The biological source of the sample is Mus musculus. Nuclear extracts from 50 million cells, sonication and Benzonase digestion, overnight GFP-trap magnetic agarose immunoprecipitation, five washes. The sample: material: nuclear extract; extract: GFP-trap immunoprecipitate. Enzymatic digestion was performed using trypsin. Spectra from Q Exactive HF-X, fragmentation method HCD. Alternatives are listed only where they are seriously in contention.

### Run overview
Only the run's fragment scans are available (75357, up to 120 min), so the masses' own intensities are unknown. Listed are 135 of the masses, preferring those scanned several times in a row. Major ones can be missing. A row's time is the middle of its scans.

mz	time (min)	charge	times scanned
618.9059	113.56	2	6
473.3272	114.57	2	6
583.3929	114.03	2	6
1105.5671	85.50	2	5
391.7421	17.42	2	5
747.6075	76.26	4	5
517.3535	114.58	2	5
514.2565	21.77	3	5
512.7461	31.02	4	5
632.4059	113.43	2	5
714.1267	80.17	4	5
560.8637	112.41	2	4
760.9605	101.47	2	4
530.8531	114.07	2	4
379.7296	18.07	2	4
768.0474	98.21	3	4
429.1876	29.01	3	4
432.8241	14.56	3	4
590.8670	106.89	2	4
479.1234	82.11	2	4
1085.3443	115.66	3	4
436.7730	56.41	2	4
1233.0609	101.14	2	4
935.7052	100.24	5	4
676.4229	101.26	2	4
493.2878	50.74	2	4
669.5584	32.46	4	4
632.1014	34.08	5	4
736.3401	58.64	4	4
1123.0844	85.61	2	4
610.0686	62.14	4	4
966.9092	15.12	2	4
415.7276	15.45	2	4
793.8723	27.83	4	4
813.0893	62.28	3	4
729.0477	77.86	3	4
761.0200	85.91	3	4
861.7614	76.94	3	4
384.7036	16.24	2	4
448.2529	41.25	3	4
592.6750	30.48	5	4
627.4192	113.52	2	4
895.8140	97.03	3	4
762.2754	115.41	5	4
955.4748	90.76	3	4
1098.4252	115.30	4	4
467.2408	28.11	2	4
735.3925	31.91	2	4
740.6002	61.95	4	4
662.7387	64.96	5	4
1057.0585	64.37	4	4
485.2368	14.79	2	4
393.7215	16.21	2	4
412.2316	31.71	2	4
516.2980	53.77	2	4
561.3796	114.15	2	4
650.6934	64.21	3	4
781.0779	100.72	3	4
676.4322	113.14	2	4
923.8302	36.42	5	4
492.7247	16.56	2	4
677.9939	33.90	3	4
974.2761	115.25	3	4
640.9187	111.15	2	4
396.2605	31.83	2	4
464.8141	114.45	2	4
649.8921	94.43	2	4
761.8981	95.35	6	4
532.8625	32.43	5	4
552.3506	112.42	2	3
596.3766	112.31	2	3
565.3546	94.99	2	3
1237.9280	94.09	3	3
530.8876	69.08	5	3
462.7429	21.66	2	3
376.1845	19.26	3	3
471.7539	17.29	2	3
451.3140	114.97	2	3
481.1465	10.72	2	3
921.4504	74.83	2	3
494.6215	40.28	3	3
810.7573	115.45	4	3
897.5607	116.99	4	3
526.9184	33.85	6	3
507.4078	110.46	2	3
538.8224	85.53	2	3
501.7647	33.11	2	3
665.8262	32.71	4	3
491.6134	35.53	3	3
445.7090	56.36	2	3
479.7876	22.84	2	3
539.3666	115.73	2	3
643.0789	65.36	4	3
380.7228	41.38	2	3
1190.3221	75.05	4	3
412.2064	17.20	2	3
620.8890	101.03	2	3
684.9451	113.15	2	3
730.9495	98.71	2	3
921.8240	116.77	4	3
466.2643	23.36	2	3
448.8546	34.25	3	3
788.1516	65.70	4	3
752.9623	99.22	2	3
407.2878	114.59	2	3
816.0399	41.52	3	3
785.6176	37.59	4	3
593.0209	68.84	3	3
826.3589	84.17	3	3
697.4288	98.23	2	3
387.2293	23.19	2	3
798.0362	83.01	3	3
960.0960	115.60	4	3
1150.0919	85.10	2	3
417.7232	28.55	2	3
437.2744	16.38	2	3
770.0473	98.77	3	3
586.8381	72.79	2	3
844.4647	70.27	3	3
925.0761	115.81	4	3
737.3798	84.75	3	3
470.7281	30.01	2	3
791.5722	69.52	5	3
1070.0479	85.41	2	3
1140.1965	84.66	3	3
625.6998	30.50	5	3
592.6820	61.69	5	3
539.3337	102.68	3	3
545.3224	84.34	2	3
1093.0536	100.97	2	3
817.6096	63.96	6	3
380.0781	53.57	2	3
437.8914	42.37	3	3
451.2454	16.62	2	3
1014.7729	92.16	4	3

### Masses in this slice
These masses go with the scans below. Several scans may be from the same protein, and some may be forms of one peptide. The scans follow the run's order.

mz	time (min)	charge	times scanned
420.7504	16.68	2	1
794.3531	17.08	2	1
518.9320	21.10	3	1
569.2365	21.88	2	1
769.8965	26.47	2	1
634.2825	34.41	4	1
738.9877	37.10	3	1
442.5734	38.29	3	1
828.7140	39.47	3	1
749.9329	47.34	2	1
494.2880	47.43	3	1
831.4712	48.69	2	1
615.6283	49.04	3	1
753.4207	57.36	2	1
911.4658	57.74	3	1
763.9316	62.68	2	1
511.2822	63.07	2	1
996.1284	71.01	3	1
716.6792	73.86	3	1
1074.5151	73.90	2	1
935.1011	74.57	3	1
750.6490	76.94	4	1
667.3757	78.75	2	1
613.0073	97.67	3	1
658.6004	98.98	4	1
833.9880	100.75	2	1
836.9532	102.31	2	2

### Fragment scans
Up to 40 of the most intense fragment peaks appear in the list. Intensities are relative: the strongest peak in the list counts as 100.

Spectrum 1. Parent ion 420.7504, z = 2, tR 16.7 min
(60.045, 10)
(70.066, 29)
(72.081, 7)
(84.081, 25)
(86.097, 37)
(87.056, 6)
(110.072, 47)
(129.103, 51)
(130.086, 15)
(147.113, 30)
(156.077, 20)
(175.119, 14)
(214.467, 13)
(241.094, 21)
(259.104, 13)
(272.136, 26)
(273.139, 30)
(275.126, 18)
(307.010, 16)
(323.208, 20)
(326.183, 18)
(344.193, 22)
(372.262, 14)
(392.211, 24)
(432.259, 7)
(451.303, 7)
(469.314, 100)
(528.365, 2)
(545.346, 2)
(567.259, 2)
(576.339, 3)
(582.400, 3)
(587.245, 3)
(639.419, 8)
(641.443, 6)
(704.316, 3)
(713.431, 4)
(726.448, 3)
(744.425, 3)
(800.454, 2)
Ion assignments: 147.113: y1 +K; 372.262: y3 +PK; 469.314: y4 +P; 582.400: y5 +L; 639.419: y6 +G; 726.448: y7 +S; 259.104: b4; 129.103: y1-H2O; 130.086: y1-NH3; 451.303: y4-H2O; 241.094: b4-H2O; 87.056: a2; 323.208: int(PPK); 60.045: S immonium; 70.066: P immonium; 84.081: K-NH3 immonium; 86.097: L/I immonium
Rank 1: GGSGLPPKK (prob. 99%)
Protein: Probable ATP-dependent RNA helicase DDX17 (Ddx17, Q501J6)

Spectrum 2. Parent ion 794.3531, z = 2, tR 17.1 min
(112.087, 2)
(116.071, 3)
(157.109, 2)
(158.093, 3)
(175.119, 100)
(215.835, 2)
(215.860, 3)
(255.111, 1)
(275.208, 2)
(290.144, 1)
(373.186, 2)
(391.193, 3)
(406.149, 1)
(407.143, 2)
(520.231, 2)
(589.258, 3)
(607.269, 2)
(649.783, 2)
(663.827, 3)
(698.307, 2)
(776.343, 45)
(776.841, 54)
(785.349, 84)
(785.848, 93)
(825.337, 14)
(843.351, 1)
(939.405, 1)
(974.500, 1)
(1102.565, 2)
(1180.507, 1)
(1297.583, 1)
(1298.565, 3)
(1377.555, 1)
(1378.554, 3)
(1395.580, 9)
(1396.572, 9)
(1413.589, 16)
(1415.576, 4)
Ion assignments: 175.119: y1 +R; 290.144: y2 +D; 391.193: y3 +T; 520.231: y4 +E; 607.269: y5 +S; 825.337: b7; 1298.565: b11; 649.783: b11++; 1413.589: b12 +D; 157.109: y1-H2O; 158.093: y1-NH3; 373.186: y3-H2O; 589.258: y5-H2O; 1395.580: b12-H2O; 1396.572: b12-NH3; 785.349: p-H2O++; 785.848: p-NH3++; 112.087: R-NH3 immonium
Rank 1: DSTSYRDRSETDR (prob. 99%)
Protein: Probable ATP-dependent RNA helicase DDX17 (Ddx17, Q501J6)

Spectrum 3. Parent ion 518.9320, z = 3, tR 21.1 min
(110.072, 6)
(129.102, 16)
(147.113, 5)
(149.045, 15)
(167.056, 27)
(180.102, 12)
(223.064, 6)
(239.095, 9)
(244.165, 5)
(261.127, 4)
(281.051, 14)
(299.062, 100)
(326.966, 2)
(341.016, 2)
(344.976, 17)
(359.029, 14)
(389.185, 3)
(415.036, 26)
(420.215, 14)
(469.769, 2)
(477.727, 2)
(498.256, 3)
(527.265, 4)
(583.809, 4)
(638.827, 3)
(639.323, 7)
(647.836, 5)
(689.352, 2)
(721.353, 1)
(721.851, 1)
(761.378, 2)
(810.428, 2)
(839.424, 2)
Ion assignments: 147.113: y1 +K; 839.424: y10; 420.215: y10++; 477.727: y11++ +D; 527.265: y12++ +V; 583.809: y13++ +L; 647.836: y14++ +Q; 721.353: y15++ +M[+15.9949]; 261.127: b2 +LM[+15.9949]; 389.185: b3 +Q; 129.102: y1-H2O; 638.827: y14-H2O++; 639.323: y14-NH3++; 689.352: y15-CH4SO++; 110.072: H immonium; 721.851: y15++ M+1
Rank 1: LM[+15.9949]QLVDHRGGGGGGGK (prob. 90%)
Protein: a variant or close relative of Probable ATP-dependent RNA helicase DDX17 (Ddx17, Q501J6)

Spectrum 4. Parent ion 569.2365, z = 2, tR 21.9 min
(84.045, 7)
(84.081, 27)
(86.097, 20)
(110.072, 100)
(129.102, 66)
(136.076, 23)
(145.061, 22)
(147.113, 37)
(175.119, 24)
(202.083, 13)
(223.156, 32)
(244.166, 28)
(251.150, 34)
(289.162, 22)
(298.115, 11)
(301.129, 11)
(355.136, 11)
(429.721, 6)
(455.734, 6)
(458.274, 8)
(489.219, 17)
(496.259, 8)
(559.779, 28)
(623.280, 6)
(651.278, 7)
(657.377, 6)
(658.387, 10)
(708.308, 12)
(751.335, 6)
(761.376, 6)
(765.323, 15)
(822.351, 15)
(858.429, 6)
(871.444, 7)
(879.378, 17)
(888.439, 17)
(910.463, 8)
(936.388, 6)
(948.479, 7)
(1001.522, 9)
Ion assignments: 175.119: y1 +R; 289.162: y3 +GG; 651.278: y6 +GSW[+31.9898]; 708.308: y7 +G; 765.323: y8 +G; 822.351: y9 +G; 879.378: y10 +G; 936.388: y11 +G; 145.061: b2 +SG; 202.083: b3 +G; 489.219: y4-H2O; 298.115: b5-H2O; 355.136: b6-H2O
Rank 1: SGGGGGGGGSW[+31.9898]GGR (prob. 85%)
Protein: Heterogeneous nuclear ribonucleoprotein A0 (Hnrnpa0, Q9CX86)

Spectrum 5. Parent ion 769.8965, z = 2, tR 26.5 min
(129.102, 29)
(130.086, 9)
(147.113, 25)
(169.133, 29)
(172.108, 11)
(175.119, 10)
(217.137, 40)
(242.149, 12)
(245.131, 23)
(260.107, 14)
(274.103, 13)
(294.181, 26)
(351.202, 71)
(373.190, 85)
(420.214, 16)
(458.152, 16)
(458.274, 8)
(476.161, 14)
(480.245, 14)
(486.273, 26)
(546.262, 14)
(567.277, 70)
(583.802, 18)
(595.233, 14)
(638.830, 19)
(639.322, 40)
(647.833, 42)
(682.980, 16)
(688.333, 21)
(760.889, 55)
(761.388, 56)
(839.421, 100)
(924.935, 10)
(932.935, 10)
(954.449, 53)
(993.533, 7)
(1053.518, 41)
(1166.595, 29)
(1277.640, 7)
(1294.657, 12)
Relative to scan 3, the neutral mass is about 16.00 Da lighter. The peaks in common include scan 3's y1, y10, y10++, y13++ and y14++. Moved by the same mass: scan 3's b2 to 245.131, b3 to 373.190.
Ion assignments: 147.113: y1 +K; 546.262: y8; 839.421: y10 +HR; 420.214: y10++; 954.449: y11 +D; 1053.518: y12 +V; 1166.595: y13 +L; 583.802: y13++; 1294.657: y14 +Q; 647.833: y14++; 245.131: b2 +LM; 373.190: b3 +Q; 486.273: b4 +L; 993.533: b8; 129.102: y1-H2O; 130.086: y1-NH3; 1277.640: y14-NH3; 638.830: y14-H2O++; 639.322: y14-NH3++; 688.333: b15-NH3++; 217.137: a2; 760.889: p-H2O++; 761.388: p-NH3++; 242.149: int(QL); 260.107: int(MQ)
Rank 1: LMQLVDHRGGGGGGGK (prob. 90%)
Protein: a variant or close relative of Probable ATP-dependent RNA helicase DDX17 (Ddx17, Q501J6)

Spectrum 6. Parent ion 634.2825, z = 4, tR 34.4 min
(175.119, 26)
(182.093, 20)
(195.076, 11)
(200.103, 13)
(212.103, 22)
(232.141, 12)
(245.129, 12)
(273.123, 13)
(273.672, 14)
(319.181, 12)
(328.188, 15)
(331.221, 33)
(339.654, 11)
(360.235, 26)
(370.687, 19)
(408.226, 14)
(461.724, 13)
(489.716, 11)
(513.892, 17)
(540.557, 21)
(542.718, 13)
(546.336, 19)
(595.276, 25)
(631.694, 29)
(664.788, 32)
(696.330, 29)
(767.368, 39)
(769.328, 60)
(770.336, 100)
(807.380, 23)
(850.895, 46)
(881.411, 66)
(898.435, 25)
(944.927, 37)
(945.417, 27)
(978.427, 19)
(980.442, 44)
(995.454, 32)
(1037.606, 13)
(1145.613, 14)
Ion assignments: 175.119: y1 +R; 331.221: y2 +R; 339.654: y5++ +ECD; 664.788: y10++; 770.336: y12++ +PN; 513.892: y12+++; 696.330: b6; 767.368: b7 +A; 881.411: b8 +N; 995.454: b9 +N; 807.380: b14++; 978.427: b9-NH3; 489.716: b9-NH3++; 212.103: int(NP)
Rank 1: YRTTSSANNPNLMYQDECDRR (prob. 99%)
Protein: Probable ATP-dependent RNA helicase DDX17 (Ddx17, Q501J6)

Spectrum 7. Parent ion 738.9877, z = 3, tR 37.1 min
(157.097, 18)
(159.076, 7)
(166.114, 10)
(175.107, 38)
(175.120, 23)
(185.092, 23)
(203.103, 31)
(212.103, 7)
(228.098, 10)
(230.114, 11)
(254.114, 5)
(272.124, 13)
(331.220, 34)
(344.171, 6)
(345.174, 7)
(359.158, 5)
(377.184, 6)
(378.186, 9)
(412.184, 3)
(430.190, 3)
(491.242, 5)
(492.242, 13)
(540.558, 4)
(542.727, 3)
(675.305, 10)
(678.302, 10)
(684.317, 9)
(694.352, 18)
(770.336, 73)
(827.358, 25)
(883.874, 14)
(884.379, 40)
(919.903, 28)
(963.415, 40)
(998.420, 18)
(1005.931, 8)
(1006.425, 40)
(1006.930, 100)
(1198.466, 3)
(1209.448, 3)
Relative to scan 6, this peptide measures about 319.16 Da lighter. Recurring here: scan 6's y1, y2 and y12++.
Ion assignments: 175.120: y1 +R; 331.220: y2 +R; 166.114: y2++; 678.302: y5 +ECD; 542.727: y8++ +YQD; 770.336: y12++; 827.358: y13++ +N; 884.379: y14++ +N; 919.903: y15++ +A; 963.415: y16++ +S; 1006.930: y17++ +S; 203.103: b2 +TT; 1198.466: y9-NH3; 998.420: y17-NH3++; 185.092: b2-H2O; 272.124: b3-H2O; 359.158: b4-H2O; 430.190: b5-H2O; 175.107: a2; 159.076: int(SA); 212.103: int(NP)
Rank 1: TTSSANNPNLMYQDECDRR (prob. 99%)
Protein: Probable ATP-dependent RNA helicase DDX17 (Ddx17, Q501J6)

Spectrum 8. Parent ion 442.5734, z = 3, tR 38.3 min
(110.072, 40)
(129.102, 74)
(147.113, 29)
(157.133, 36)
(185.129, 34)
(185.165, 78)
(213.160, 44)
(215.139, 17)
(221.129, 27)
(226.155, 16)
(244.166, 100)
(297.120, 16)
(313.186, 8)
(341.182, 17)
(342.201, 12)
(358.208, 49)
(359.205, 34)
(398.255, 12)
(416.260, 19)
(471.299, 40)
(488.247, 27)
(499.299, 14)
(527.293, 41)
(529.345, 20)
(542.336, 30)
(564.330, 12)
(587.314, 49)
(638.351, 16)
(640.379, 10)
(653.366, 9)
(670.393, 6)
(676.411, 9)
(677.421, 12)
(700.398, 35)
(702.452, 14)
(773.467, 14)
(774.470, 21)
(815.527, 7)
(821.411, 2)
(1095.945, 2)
Ion assignments: 147.113: y1 +K; 244.166: y2 +P; 358.208: y3 +N; 471.299: y4 +I; 542.336: y5 +A; 670.393: y6 +Q; 213.160: b2 +VL; 342.201: b3 +E; 129.102: y1-H2O; 226.155: y2-H2O; 341.182: y3-NH3; 653.366: y6-NH3; 185.165: a2; 313.186: int(QAI)
Rank 1: VLEEANQAINPK (prob. 99%)
Protein: Probable ATP-dependent RNA helicase DDX17 (Ddx17, Q501J6)
Probably co-isolated: HGQKVPFLAVAR, 3+, precursor 441.59. Ions: 416.260: y4; 529.345: y5; 676.411: y6; 773.467: y7

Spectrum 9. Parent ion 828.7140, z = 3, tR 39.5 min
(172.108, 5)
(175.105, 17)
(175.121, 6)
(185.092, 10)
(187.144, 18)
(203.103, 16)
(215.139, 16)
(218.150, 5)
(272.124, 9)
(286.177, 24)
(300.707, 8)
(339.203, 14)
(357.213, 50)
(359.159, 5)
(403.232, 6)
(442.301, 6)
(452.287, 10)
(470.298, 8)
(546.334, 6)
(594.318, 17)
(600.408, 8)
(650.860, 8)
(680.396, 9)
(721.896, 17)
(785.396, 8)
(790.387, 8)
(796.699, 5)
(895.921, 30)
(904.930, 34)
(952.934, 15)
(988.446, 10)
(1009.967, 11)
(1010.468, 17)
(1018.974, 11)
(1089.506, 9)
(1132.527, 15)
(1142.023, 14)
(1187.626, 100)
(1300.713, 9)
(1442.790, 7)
Relative to scan 7, this peptide measures about 269.18 Da heavier. Recurring here: that scan's b2 and y1. Moved by the same mass, divided by the ion's charge: scan 7's y2 to 600.408 (y4 here), y2++ to 300.707 (y4++ here), y12++ to 904.930 (y14++ here), y14++ to 1018.974 (y16++ here).
Ion assignments: 175.121: y1 +R; 600.408: y4 +RRL; 300.707: y4++; 904.930: y14++; 1018.974: y16++ +NN; 203.103: b2 +TT; 895.921: y14-H2O++; 1009.967: y16-H2O++; 1010.468: y16-NH3++; 1089.506: y18-NH3++; 1132.527: y19-H2O++; 185.092: b2-H2O; 272.124: b3-H2O; 359.159: b4-H2O; 175.105: a2
Rank 1: TTSSANNPNLMYQDECDRRLR (prob. 90%)
Protein: Probable ATP-dependent RNA helicase DDX17 (Ddx17, Q501J6)

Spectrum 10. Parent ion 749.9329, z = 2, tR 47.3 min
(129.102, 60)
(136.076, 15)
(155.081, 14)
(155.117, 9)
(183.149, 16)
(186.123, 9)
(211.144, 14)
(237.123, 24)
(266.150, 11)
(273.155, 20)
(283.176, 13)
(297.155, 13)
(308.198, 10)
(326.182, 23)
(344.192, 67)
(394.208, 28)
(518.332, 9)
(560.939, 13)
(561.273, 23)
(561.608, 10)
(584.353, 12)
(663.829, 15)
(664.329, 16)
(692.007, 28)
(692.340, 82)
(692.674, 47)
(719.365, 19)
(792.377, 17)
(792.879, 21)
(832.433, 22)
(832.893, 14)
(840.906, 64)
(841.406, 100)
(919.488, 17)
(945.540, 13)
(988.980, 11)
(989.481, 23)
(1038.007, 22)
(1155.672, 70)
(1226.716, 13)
Ion assignments: 719.365: y7; 945.540: y9 +LI; 1155.672: y11 +PI; 1226.716: y12 +A; 273.155: b3 +SGK; 344.192: b4 +A; 326.182: b4-H2O
Rank 1: SGKAPILIATDVASR (prob. 90%)
Protein: Probable ATP-dependent RNA helicase DDX17 (Ddx17, Q501J6)

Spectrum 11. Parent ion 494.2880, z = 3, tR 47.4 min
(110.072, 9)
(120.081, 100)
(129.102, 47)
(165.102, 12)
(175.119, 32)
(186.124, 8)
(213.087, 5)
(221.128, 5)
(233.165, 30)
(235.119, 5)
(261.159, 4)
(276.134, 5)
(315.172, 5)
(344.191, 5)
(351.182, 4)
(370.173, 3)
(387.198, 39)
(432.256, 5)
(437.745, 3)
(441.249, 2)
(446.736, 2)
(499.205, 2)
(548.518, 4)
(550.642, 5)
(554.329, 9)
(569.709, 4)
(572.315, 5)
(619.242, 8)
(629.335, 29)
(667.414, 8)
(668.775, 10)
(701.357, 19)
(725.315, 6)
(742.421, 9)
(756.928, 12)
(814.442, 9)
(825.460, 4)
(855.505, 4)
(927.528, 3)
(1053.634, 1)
Ion assignments: 175.119: y1 +R; 432.256: y4 +VAS; 701.357: y7 +ATD[-18.0106]; 351.182: y7++; 814.442: y8 +I; 927.528: y9 +L; 344.191: b4; 441.249: b5 +P; 221.128: b5++; 554.329: b6 +I; 667.414: b7 +L
Rank 1: SGKAPILIATD[-18.0106]VASR (prob. 45%); alternatively SGKAPILIAT[-18.0106]DVASR (prob. 35%); alternatively SGKAPILIATDVAS[-18.0106]R (prob. 5%)
The doubt is over which residue is modified.
Protein: Probable ATP-dependent RNA helicase DDX17 (Ddx17, Q501J6)

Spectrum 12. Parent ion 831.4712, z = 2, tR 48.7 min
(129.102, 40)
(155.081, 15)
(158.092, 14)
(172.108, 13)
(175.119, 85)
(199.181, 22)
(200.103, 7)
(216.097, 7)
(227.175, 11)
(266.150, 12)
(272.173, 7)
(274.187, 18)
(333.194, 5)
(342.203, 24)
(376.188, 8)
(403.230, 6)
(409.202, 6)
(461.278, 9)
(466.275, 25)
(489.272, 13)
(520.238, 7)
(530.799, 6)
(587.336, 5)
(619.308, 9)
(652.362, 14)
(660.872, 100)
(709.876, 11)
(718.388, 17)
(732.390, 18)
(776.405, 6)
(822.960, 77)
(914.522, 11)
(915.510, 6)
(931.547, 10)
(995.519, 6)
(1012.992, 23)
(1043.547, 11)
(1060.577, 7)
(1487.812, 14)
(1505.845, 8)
Ion assignments: 175.119: y1 +R; 931.547: y8; 466.275: y8++; 1060.577: y9 +E; 530.799: y9++; 587.336: y10++ +L; 660.872: y11++ +F; 718.388: y12++ +D; 227.175: b2 +LI; 342.203: b3 +D; 489.272: b4 +F; 1487.812: b13; 158.092: y1-NH3; 914.522: y8-NH3; 1043.547: y9-NH3; 652.362: y11-NH3++; 709.876: y12-NH3++; 199.181: a2; 461.278: a4; 822.960: p-NH3++; 216.097: int(TN); 376.188: int(IDF)
Rank 1: LIDFLESGKTNLRR (prob. 90%)
Protein: Probable ATP-dependent RNA helicase DDX17 (Ddx17, Q501J6)

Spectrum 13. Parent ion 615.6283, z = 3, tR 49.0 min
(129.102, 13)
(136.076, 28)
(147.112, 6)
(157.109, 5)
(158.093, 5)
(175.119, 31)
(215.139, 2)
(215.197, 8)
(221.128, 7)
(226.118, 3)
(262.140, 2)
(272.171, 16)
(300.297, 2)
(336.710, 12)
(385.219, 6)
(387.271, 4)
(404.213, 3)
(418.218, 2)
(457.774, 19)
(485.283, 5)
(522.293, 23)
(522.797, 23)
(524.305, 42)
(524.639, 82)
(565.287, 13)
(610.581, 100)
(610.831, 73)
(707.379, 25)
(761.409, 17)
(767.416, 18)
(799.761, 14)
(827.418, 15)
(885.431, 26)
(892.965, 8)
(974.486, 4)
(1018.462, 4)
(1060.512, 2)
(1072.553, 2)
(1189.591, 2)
Ion assignments: 147.112: y1 +K; 262.140: y2 +D; 404.213: y4 +AA; 1018.462: y9; 418.218: b4; 565.287: b5 +F; 827.418: b7 +VY; 974.486: b8 +F; 129.102: y1-H2O; 136.076: Y immonium
Rank 1: RGFGFVYFQSHDAADK (prob. 90%)
Protein: Heterogeneous nuclear ribonucleoprotein A0 (Hnrnpa0, Q9CX86)

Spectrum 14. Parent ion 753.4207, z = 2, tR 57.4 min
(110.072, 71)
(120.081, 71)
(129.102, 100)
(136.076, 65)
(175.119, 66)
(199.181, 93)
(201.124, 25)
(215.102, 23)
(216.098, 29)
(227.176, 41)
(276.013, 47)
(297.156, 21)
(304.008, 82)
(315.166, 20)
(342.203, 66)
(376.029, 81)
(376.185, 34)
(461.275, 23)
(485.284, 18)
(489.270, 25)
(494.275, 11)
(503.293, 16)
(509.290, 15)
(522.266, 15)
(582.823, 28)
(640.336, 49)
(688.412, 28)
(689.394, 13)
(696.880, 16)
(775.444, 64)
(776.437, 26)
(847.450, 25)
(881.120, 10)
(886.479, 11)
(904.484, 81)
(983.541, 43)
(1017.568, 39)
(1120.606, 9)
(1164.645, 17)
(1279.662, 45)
Relative to scan 12, this peptide measures about 156.10 Da lighter. Recurring here: scan 12's b2, b3, b4 and y1. Shifted by that mass, divided by the ion's charge: that scan's y8 to 775.444 (y7 here), y9 to 904.484 (y8 here), y10++ to 509.290 (y9++ here), y11++ to 582.823 (y10++ here), y12++ to 640.336 (y11++ here).
Ion assignments: 175.119: y1 +R; 503.293: y4 +TNL; 688.412: y6 +GK; 775.444: y7 +S; 904.484: y8 +E; 1017.568: y9 +L; 509.290: y9++; 1164.645: y10 +F; 582.823: y10++; 1279.662: y11 +D; 640.336: y11++; 696.880: y12++ +I; 227.176: b2 +LI; 342.203: b3 +D; 489.270: b4 +F; 485.284: y4-H2O; 886.479: y8-H2O; 199.181: a2; 461.275: a4; 216.098: int(TN); 376.185: int(IDF); 120.081: F immonium
Rank 1: LIDFLESGKTNLR (prob. 99%)
Protein: Probable ATP-dependent RNA helicase DDX17 (Ddx17, Q501J6)

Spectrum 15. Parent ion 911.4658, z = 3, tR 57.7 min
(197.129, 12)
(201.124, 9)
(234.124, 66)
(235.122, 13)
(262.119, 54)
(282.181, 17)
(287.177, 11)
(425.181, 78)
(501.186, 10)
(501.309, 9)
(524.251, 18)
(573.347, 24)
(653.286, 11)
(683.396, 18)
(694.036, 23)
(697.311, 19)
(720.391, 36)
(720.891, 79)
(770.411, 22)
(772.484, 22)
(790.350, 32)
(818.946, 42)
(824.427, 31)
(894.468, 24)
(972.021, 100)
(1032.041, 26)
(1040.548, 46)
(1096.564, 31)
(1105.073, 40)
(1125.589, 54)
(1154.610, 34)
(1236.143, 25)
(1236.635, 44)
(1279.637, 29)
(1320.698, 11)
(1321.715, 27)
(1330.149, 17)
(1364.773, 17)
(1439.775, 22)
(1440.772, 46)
Ion assignments: 573.347: y4; 287.177: y4++; 972.021: y16++; 1040.548: y17++ +H; 1105.073: y18++ +E; 1154.610: y19++ +V; 1236.143: y20++ +Y; 824.427: y20+++; 262.119: b2 +NF; 425.181: b3 +Y; 524.251: b4 +V; 653.286: b5 +E; 790.350: b6 +H; 1279.637: b21++; 770.411: y6-NH3; 1032.041: y17-NH3++; 1096.564: y18-NH3++; 234.124: a2; 1236.635: y20++ M+1
Rank 1: NFYVEHPEVARLTPYEVDELRR (prob. 90%)
Protein: Probable ATP-dependent RNA helicase DDX17 (Ddx17, Q501J6)

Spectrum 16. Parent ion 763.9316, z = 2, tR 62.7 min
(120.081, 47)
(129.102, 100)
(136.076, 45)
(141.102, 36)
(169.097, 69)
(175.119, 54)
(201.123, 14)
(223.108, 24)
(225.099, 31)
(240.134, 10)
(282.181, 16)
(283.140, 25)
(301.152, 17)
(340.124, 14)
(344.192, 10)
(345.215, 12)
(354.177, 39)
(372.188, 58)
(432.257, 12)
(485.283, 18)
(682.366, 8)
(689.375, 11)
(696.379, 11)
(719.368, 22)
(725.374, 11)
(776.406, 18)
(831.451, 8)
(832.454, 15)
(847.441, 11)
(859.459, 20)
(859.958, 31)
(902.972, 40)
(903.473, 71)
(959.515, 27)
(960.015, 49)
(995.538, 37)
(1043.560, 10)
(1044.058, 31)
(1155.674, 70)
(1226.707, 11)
Ion assignments: 175.119: y1 +R; 432.257: y4 +VAS; 719.368: y7 +ATD; 832.454: y8 +I; 1155.674: y11 +PIL; 1226.707: y12 +A; 301.152: b3 +[+27.9949]-SGK; 372.188: b4 +A; 283.140: b3-H2O; 354.177: b4-H2O; 344.192: a4; 282.181: int(API)
Rank 1: [+27.9949]-SGKAPILIATDVASR (prob. 35%)
Protein: Probable ATP-dependent RNA helicase DDX17 (Ddx17, Q501J6), if the peptide is right

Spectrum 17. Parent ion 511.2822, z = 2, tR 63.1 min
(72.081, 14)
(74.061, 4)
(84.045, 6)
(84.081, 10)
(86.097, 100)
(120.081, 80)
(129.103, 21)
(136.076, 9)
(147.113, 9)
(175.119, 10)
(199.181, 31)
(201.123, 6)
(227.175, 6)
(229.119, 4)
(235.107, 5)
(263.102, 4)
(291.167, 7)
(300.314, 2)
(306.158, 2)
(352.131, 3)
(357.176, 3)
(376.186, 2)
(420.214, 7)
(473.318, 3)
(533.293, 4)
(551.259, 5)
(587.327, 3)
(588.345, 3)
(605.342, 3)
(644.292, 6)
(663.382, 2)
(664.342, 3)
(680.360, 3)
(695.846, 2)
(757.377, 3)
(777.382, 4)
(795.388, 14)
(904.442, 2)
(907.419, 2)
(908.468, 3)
Against scan 14, this peptide measures about 484.28 Da lighter. Recurring here: scan 14's b2. Moved by the same mass: scan 14's y7 to 291.167 (y3 here), y9 to 533.293 (y5 here), y10 to 680.360 (y6 here), y11 to 795.388 (y7 here).
Ion assignments: 147.113: y1 +K; 291.167: y3 +SG; 533.293: y5 +LE; 680.360: y6 +F; 795.388: y7 +D; 908.468: y8 +I; 227.175: b2 +LI; 129.103: y1-H2O; 777.382: y7-H2O; 199.181: a2; 201.123: int(ID-CO); 229.119: int(ID); 235.107: int(DF-CO); 263.102: int(DF); 376.186: int(IDF); 84.045: E-H2O immonium; 84.081: K-NH3 immonium; 86.097: L/I immonium; 120.081: F immonium
Rank 1: LIDFLESGK (prob. 99%)
Protein: Probable ATP-dependent RNA helicase DDX17 (Ddx17, Q501J6)

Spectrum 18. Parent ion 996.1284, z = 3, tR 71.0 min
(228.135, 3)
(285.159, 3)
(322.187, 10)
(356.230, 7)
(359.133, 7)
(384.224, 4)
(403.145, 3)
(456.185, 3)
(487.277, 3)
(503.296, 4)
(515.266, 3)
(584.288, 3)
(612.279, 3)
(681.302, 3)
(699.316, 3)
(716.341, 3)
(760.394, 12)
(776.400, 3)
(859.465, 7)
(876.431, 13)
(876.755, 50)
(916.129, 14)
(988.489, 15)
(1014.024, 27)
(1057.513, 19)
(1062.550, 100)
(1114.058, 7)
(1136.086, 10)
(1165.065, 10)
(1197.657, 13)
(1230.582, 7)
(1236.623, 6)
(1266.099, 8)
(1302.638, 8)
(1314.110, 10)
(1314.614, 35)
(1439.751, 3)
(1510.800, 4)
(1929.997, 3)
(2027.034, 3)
Ion assignments: 322.187: y2 +FR; 988.489: y16++; 1165.065: y19++ +CIH; 1230.582: y20++ +M; 1266.099: y21++ +A; 1314.614: y22++ +P; 876.755: y22+++; 359.133: b3 +DGW; 456.185: b4 +P; 760.394: y6-NH3; 403.145: int(PAMC)
Rank 1: DGWPAMCIHGDKSQPERDWVLNEFR (prob. 90%)
Protein: Probable ATP-dependent RNA helicase DDX17 (Ddx17, Q501J6)
Probably co-isolated: GVGGLMNSFPPPQGHAQNPLQVGAELQSR, 3+, precursor 996.17. Ions: 384.224: b5; 503.296: y4; 515.266: b6; 716.341: b8; 859.465: y8; 1057.513: b11; 1197.657: y11; 1439.751: y13; 1510.800: y14; 1929.997: y18; 2027.034: y19

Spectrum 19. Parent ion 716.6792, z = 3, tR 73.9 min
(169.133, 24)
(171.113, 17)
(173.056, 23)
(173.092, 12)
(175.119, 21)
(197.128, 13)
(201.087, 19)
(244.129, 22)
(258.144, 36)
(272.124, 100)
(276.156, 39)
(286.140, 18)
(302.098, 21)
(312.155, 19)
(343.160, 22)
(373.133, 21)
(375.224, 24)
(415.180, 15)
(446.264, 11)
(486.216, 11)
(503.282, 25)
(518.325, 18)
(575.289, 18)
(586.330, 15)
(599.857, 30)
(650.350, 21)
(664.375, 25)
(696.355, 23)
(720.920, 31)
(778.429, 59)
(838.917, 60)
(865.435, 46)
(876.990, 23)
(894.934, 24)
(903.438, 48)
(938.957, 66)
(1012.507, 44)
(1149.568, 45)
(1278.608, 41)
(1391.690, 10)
Ion assignments: 276.156: y2 +EK; 375.224: y3 +V; 446.264: y4 +A; 503.282: y5 +G; 650.350: y6 +F; 865.435: y8 +SQ; 1012.507: y9 +F; 1149.568: y10 +H; 575.289: y10++; 1278.608: y11 +E; 1391.690: y12 +I; 696.355: y12++; 838.917: y15++ +GDL; 903.438: y16++ +E; 938.957: y17++ +A; 173.056: b2 +GD; 272.124: b3 +V; 343.160: b4 +A; 258.144: y2-H2O; 894.934: y16-NH3++; 244.129: a3; 171.113: int(VA); 173.092: int(AE-CO); 201.087: int(AE); 286.140: int(DVA); 302.098: int(EGD); 373.133: int(AEGD); 415.180: int(DVAE)
Rank 1: GDVAEGDLIEHFSQFGAVEK (prob. 99%)
Protein: Heterogeneous nuclear ribonucleoprotein A0 (Hnrnpa0, Q9CX86)

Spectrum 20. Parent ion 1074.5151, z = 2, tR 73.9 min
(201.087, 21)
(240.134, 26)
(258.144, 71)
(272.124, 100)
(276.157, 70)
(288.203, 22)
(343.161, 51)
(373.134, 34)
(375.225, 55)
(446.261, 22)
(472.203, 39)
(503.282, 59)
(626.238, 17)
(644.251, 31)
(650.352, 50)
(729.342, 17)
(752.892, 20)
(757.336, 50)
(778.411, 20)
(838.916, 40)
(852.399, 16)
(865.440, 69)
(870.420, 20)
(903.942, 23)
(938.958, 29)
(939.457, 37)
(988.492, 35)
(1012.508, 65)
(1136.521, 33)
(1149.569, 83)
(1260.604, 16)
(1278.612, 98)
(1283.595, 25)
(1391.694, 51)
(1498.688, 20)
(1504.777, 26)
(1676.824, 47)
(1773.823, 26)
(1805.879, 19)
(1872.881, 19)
The same neutral mass as scan 19, in a different charge state and at about the same time. Recurring here: scan 19's y6, y8, y9, y10, y11, y12, y15++ and y17++.
Ion assignments: 276.157: y2 +EK; 375.225: y3 +V; 446.261: y4 +A; 503.282: y5 +G; 650.352: y6 +F; 778.411: y7 +Q; 865.440: y8 +S; 1012.508: y9 +F; 1149.569: y10 +H; 1278.612: y11 +E; 1391.694: y12 +I; 1504.777: y13 +L; 752.892: y13++; 1676.824: y15 +GD; 838.916: y15++; 1805.879: y16 +E; 938.958: y17++ +A; 988.492: y18++ +V; 272.124: b3 +GDV; 343.161: b4 +A; 472.203: b5 +E; 644.251: b7 +GD; 757.336: b8 +L; 870.420: b9 +I; 1136.521: b11 +EH; 1283.595: b12 +F; 1498.688: b14 +SQ; 1773.823: b17 +FGA; 1872.881: b18 +V; 258.144: y2-H2O; 1260.604: y11-H2O; 626.238: b7-H2O; 729.342: a8; 201.087: int(AE); 373.134: int(AEGD); 939.457: y17++ M+1
Rank 1: GDVAEGDLIEHFSQFGAVEK (prob. 99%)
Protein: Heterogeneous nuclear ribonucleoprotein A0 (Hnrnpa0, Q9CX86)

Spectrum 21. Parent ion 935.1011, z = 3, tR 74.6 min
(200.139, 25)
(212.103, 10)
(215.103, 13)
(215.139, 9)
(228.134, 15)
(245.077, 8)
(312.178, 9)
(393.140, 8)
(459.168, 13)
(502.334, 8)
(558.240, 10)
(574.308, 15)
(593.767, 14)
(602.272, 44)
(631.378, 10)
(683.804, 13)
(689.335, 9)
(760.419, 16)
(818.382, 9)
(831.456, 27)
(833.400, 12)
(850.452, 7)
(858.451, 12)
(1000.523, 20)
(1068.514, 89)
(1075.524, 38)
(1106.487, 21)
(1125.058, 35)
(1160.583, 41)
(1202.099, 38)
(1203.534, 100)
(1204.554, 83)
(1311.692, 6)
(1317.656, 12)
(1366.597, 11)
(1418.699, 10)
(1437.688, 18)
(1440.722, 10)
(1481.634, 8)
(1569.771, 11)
Ion assignments: 312.178: y2 +HR; 574.308: y4 +YV; 689.335: y5 +D; 818.382: y6 +E; 1106.487: y9 +NSS; 1203.534: y10 +P; 602.272: y10++; 1366.597: y11 +Y; 683.804: y11++; 1481.634: y12 +D; 215.103: b2 +DV; 459.168: b4 +ED; 558.240: b5 +V; 833.400: b7 +KF; 1437.688: b12; 393.140: int(NYD)
Rank 1: DVEDVKFVINYDYPNSSEDYVHR (prob. 99%)
Protein: Probable ATP-dependent RNA helicase DDX17 (Ddx17, Q501J6)

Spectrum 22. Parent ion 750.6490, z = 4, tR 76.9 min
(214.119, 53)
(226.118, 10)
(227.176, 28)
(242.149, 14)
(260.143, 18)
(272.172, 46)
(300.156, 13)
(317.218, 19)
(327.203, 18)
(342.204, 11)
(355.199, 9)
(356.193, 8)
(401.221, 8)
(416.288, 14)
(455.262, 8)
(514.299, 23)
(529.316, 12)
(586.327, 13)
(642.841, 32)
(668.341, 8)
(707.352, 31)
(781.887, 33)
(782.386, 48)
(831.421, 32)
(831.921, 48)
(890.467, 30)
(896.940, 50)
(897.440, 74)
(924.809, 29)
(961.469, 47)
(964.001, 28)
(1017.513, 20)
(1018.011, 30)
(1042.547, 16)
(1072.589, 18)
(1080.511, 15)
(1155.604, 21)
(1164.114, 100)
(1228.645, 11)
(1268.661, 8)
Ion assignments: 317.218: y3 +LGK; 416.288: y4 +V; 890.467: y15++; 964.001: y16++ +F; 1164.114: y20++; 924.809: y24+++; 227.176: b2 +LI; 342.204: b3 +D; 1072.589: b10; 1155.604: y20-NH3++; 300.156: int(IDA); 401.221: int(PFGV)
Rank 1: LIDAMKPFGVFEDEEELNHRLVVLGK at M+1 (prob. 90%)
Protein: Poly(A) polymerase gamma (Papolg, Q6PCL9)

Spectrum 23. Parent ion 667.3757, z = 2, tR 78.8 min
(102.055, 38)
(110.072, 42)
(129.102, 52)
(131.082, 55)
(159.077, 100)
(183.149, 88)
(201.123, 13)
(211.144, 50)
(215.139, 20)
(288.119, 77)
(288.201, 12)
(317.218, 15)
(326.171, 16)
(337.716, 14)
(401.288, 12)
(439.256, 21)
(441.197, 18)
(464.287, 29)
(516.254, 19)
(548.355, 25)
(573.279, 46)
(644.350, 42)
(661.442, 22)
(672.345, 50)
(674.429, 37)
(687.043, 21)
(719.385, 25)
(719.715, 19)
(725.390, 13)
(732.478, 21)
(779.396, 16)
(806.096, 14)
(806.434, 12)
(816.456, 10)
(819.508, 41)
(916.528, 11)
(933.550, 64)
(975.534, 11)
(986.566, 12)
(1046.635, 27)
Ion assignments: 288.201: y2 +LR; 401.288: y3 +L; 548.355: y4 +F; 661.442: y5 +L; 732.478: y6 +A; 819.508: y7 +S; 933.550: y8 +N; 1046.635: y9 +L; 159.077: b2 +SA; 288.119: b3 +E; 916.528: y8-NH3; 131.082: a2; 102.055: E immonium
Rank 1: SAELNSALFLLR (prob. 99%)
Protein: Nuclear receptor subfamily 0 group B member 1 (Nr0b1, Q61066)
Probably co-isolated: RFPDGVPLLDPIDDMGIQDQGLKK, 4+, precursor 667.60. Ions: 516.254: b4; 573.279: b5; 672.345: b6; 816.456: y7; 986.566: y9

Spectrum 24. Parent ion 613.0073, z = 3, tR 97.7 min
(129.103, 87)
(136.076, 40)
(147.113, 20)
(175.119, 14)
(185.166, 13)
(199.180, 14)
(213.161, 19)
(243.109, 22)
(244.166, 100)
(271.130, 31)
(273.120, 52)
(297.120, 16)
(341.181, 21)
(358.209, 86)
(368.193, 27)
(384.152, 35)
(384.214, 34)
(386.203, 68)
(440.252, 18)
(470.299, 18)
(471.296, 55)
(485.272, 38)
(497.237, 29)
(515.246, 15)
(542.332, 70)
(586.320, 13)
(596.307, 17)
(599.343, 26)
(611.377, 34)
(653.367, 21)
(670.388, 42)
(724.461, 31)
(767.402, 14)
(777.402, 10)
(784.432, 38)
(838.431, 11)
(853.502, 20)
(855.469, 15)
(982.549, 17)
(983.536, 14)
Against scan 8, the neutral mass is about 511.30 Da heavier. The peaks in common include that scan's y1, y2, y3, y4, y5 and y6. Moved by the same mass: scan 8's b2 to 724.461 (b6 here), b3 to 853.502 (b7 here).
Ion assignments: 147.113: y1 +K; 244.166: y2 +P; 358.209: y3 +N; 471.296: y4 +I; 542.332: y5 +A; 670.388: y6 +Q; 784.432: y7 +N; 855.469: y8 +A; 485.272: y13+++; 271.130: b2 +[+27.9949]-EL; 384.214: b3 +I; 611.377: b5 +KV; 724.461: b6 +L; 853.502: b7 +E; 982.549: b8 +E; 129.103: y1-H2O; 341.181: y3-NH3; 653.367: y6-NH3; 767.402: y7-NH3; 185.166: int(VL-CO); 213.161: int(VL); 243.109: int(NQ); 470.299: int(KVLE)
Rank 1: [+27.9949]-ELIKVLEEANQAINPK (prob. 85%)
Protein: Probable ATP-dependent RNA helicase DDX17 (Ddx17, Q501J6)

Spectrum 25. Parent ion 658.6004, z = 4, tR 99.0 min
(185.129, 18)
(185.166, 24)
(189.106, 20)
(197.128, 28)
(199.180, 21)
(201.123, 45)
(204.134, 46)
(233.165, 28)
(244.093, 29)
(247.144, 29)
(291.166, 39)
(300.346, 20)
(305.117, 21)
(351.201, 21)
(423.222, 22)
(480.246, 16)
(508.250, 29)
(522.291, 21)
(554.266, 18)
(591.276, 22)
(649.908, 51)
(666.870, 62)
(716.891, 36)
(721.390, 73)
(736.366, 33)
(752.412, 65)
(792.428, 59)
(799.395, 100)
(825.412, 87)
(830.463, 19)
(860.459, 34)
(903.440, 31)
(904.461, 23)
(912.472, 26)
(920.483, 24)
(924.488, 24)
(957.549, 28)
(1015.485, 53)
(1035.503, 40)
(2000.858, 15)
Ion assignments: 204.134: y2 +GK; 291.166: y3 +S; 716.891: y13++; 752.412: y14++ +A; 860.459: y16++ +CI; 799.395: b7; 912.472: b8 +I; 1015.485: b9 +C; 508.250: b9++; 201.123: a2
Rank 1: DLERGVEICIATPGRLIDFLESGK (prob. 90%)
Protein: Probable ATP-dependent RNA helicase DDX17 (Ddx17, Q501J6)

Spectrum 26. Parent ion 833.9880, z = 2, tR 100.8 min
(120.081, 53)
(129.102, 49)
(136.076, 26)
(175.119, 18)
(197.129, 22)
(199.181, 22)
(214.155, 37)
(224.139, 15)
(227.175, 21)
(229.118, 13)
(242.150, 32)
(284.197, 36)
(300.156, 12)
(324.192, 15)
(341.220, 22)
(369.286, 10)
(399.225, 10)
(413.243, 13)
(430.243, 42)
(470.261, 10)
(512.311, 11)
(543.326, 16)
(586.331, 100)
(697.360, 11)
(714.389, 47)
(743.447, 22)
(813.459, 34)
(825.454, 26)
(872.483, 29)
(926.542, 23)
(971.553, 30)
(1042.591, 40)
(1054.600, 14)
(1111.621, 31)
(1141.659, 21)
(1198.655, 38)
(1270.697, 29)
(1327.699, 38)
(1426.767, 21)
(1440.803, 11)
Ion assignments: 175.119: y1 +R; 430.243: y4 +PSA; 543.326: y5 +L; 743.447: y7 +SL; 872.483: y8 +E; 971.553: y9 +V; 1042.591: y10 +A; 1141.659: y11 +V; 1270.697: y12 +E; 1440.803: y14 +GI; 227.175: b2 +IL; 284.197: b3 +G; 199.181: a2; 300.156: int(GIE); 399.225: int(GIEV); 413.243: int(LGIE)
Rank 1: ILGIEVAVESLLPSAR (prob. 99%)
Protein: Junctional cadherin 5-associated protein (Jcad, Q5DTX6)

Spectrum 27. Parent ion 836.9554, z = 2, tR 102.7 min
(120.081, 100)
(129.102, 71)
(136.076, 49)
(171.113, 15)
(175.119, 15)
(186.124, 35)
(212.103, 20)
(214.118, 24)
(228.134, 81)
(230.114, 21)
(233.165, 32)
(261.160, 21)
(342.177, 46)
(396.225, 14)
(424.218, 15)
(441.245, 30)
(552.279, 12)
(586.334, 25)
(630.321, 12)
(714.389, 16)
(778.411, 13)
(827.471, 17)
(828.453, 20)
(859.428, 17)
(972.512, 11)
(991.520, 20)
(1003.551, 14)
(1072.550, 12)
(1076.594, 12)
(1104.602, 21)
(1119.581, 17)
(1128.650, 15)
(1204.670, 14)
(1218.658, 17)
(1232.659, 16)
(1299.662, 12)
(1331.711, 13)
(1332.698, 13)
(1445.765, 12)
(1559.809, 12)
Ion assignments: 175.119: y1 +R; 630.321: y6; 859.428: y8 +QT; 1072.550: y10 +NV; 1299.662: y13 +GGL; 1559.809: y15 +FI; 261.160: b2 +LF; 233.165: a2; 228.134: int(IGG); 342.177: int(NVQ); 120.081: F immonium
Rank 1: LFIGGLNVQTSE[-18.0106]SGLR (prob. 15%); alternatively LFIGGLNVQTS[-18.0106]ESGLR (prob. 10%); alternatively LFIGGLNVQTSES[-18.0106]GLR (prob. 10%)
The doubt is over which residue is modified.
Protein: Heterogeneous nuclear ribonucleoprotein A0 (Hnrnpa0, Q9CX86), if the peptide is right

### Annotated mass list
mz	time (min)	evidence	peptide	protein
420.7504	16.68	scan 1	GGSGLPPKK	Ddx17
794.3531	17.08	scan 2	DSTSYRDRSETDR	Ddx17
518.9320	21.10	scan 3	LM[+15.9949]QLVDHRGGGGGGGK	a variant or close relative of Ddx17
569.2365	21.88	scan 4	SGGGGGGGGSW[+31.9898]GGR	Hnrnpa0
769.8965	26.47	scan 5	LMQLVDHRGGGGGGGK	a variant or close relative of Ddx17
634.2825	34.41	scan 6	YRTTSSANNPNLMYQDECDRR	Ddx17
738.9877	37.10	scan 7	TTSSANNPNLMYQDECDRR	Ddx17
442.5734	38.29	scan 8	VLEEANQAINPK	Ddx17
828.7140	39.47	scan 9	TTSSANNPNLMYQDECDRRLR	Ddx17
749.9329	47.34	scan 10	SGKAPILIATDVASR	Ddx17
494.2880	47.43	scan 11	SGKAPILIATD[-18.0106]VASR (site uncertain)	Ddx17
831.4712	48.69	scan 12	LIDFLESGKTNLRR	Ddx17
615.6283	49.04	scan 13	RGFGFVYFQSHDAADK	Hnrnpa0
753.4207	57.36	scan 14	LIDFLESGKTNLR	Ddx17
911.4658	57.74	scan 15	NFYVEHPEVARLTPYEVDELRR	Ddx17
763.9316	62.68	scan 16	[+27.9949]-SGKAPILIATDVASR (only a guess)	Ddx17, if the peptide is right
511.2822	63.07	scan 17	LIDFLESGK	Ddx17
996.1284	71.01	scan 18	DGWPAMCIHGDKSQPERDWVLNEFR	Ddx17
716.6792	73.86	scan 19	GDVAEGDLIEHFSQFGAVEK	Hnrnpa0
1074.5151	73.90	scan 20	GDVAEGDLIEHFSQFGAVEK	Hnrnpa0
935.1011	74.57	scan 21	DVEDVKFVINYDYPNSSEDYVHR	Ddx17
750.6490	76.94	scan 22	LIDAMKPFGVFEDEEELNHRLVVLGK at M+1	Papolg
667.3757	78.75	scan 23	SAELNSALFLLR	Nr0b1
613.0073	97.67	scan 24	[+27.9949]-ELIKVLEEANQAINPK	Ddx17
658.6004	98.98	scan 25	DLERGVEICIATPGRLIDFLESGK	Ddx17
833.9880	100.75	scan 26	ILGIEVAVESLLPSAR	Jcad
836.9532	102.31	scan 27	LFIGGLNVQTSE[-18.0106]SGLR (only a guess)	Hnrnpa0, if the peptide is right

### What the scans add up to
- Scans 1, 2, 3, 5, 6, 7, 8, 9, 10, 11, 12, 14, 15, 17, 18, 21, 24 and 25: 16 peptides of Probable ATP-dependent RNA helicase DDX17 (Ddx17, Q501J6) or of its close relatives. Scan 16 may belong here too.
- Scans 4, 13, 19 and 20: 3 peptides of Heterogeneous nuclear ribonucleoprotein A0 (Hnrnpa0, Q9CX86). These scans cover residues 107-126, 139-154 and 273-286 of its 305 residues. Scan 27 may belong here too.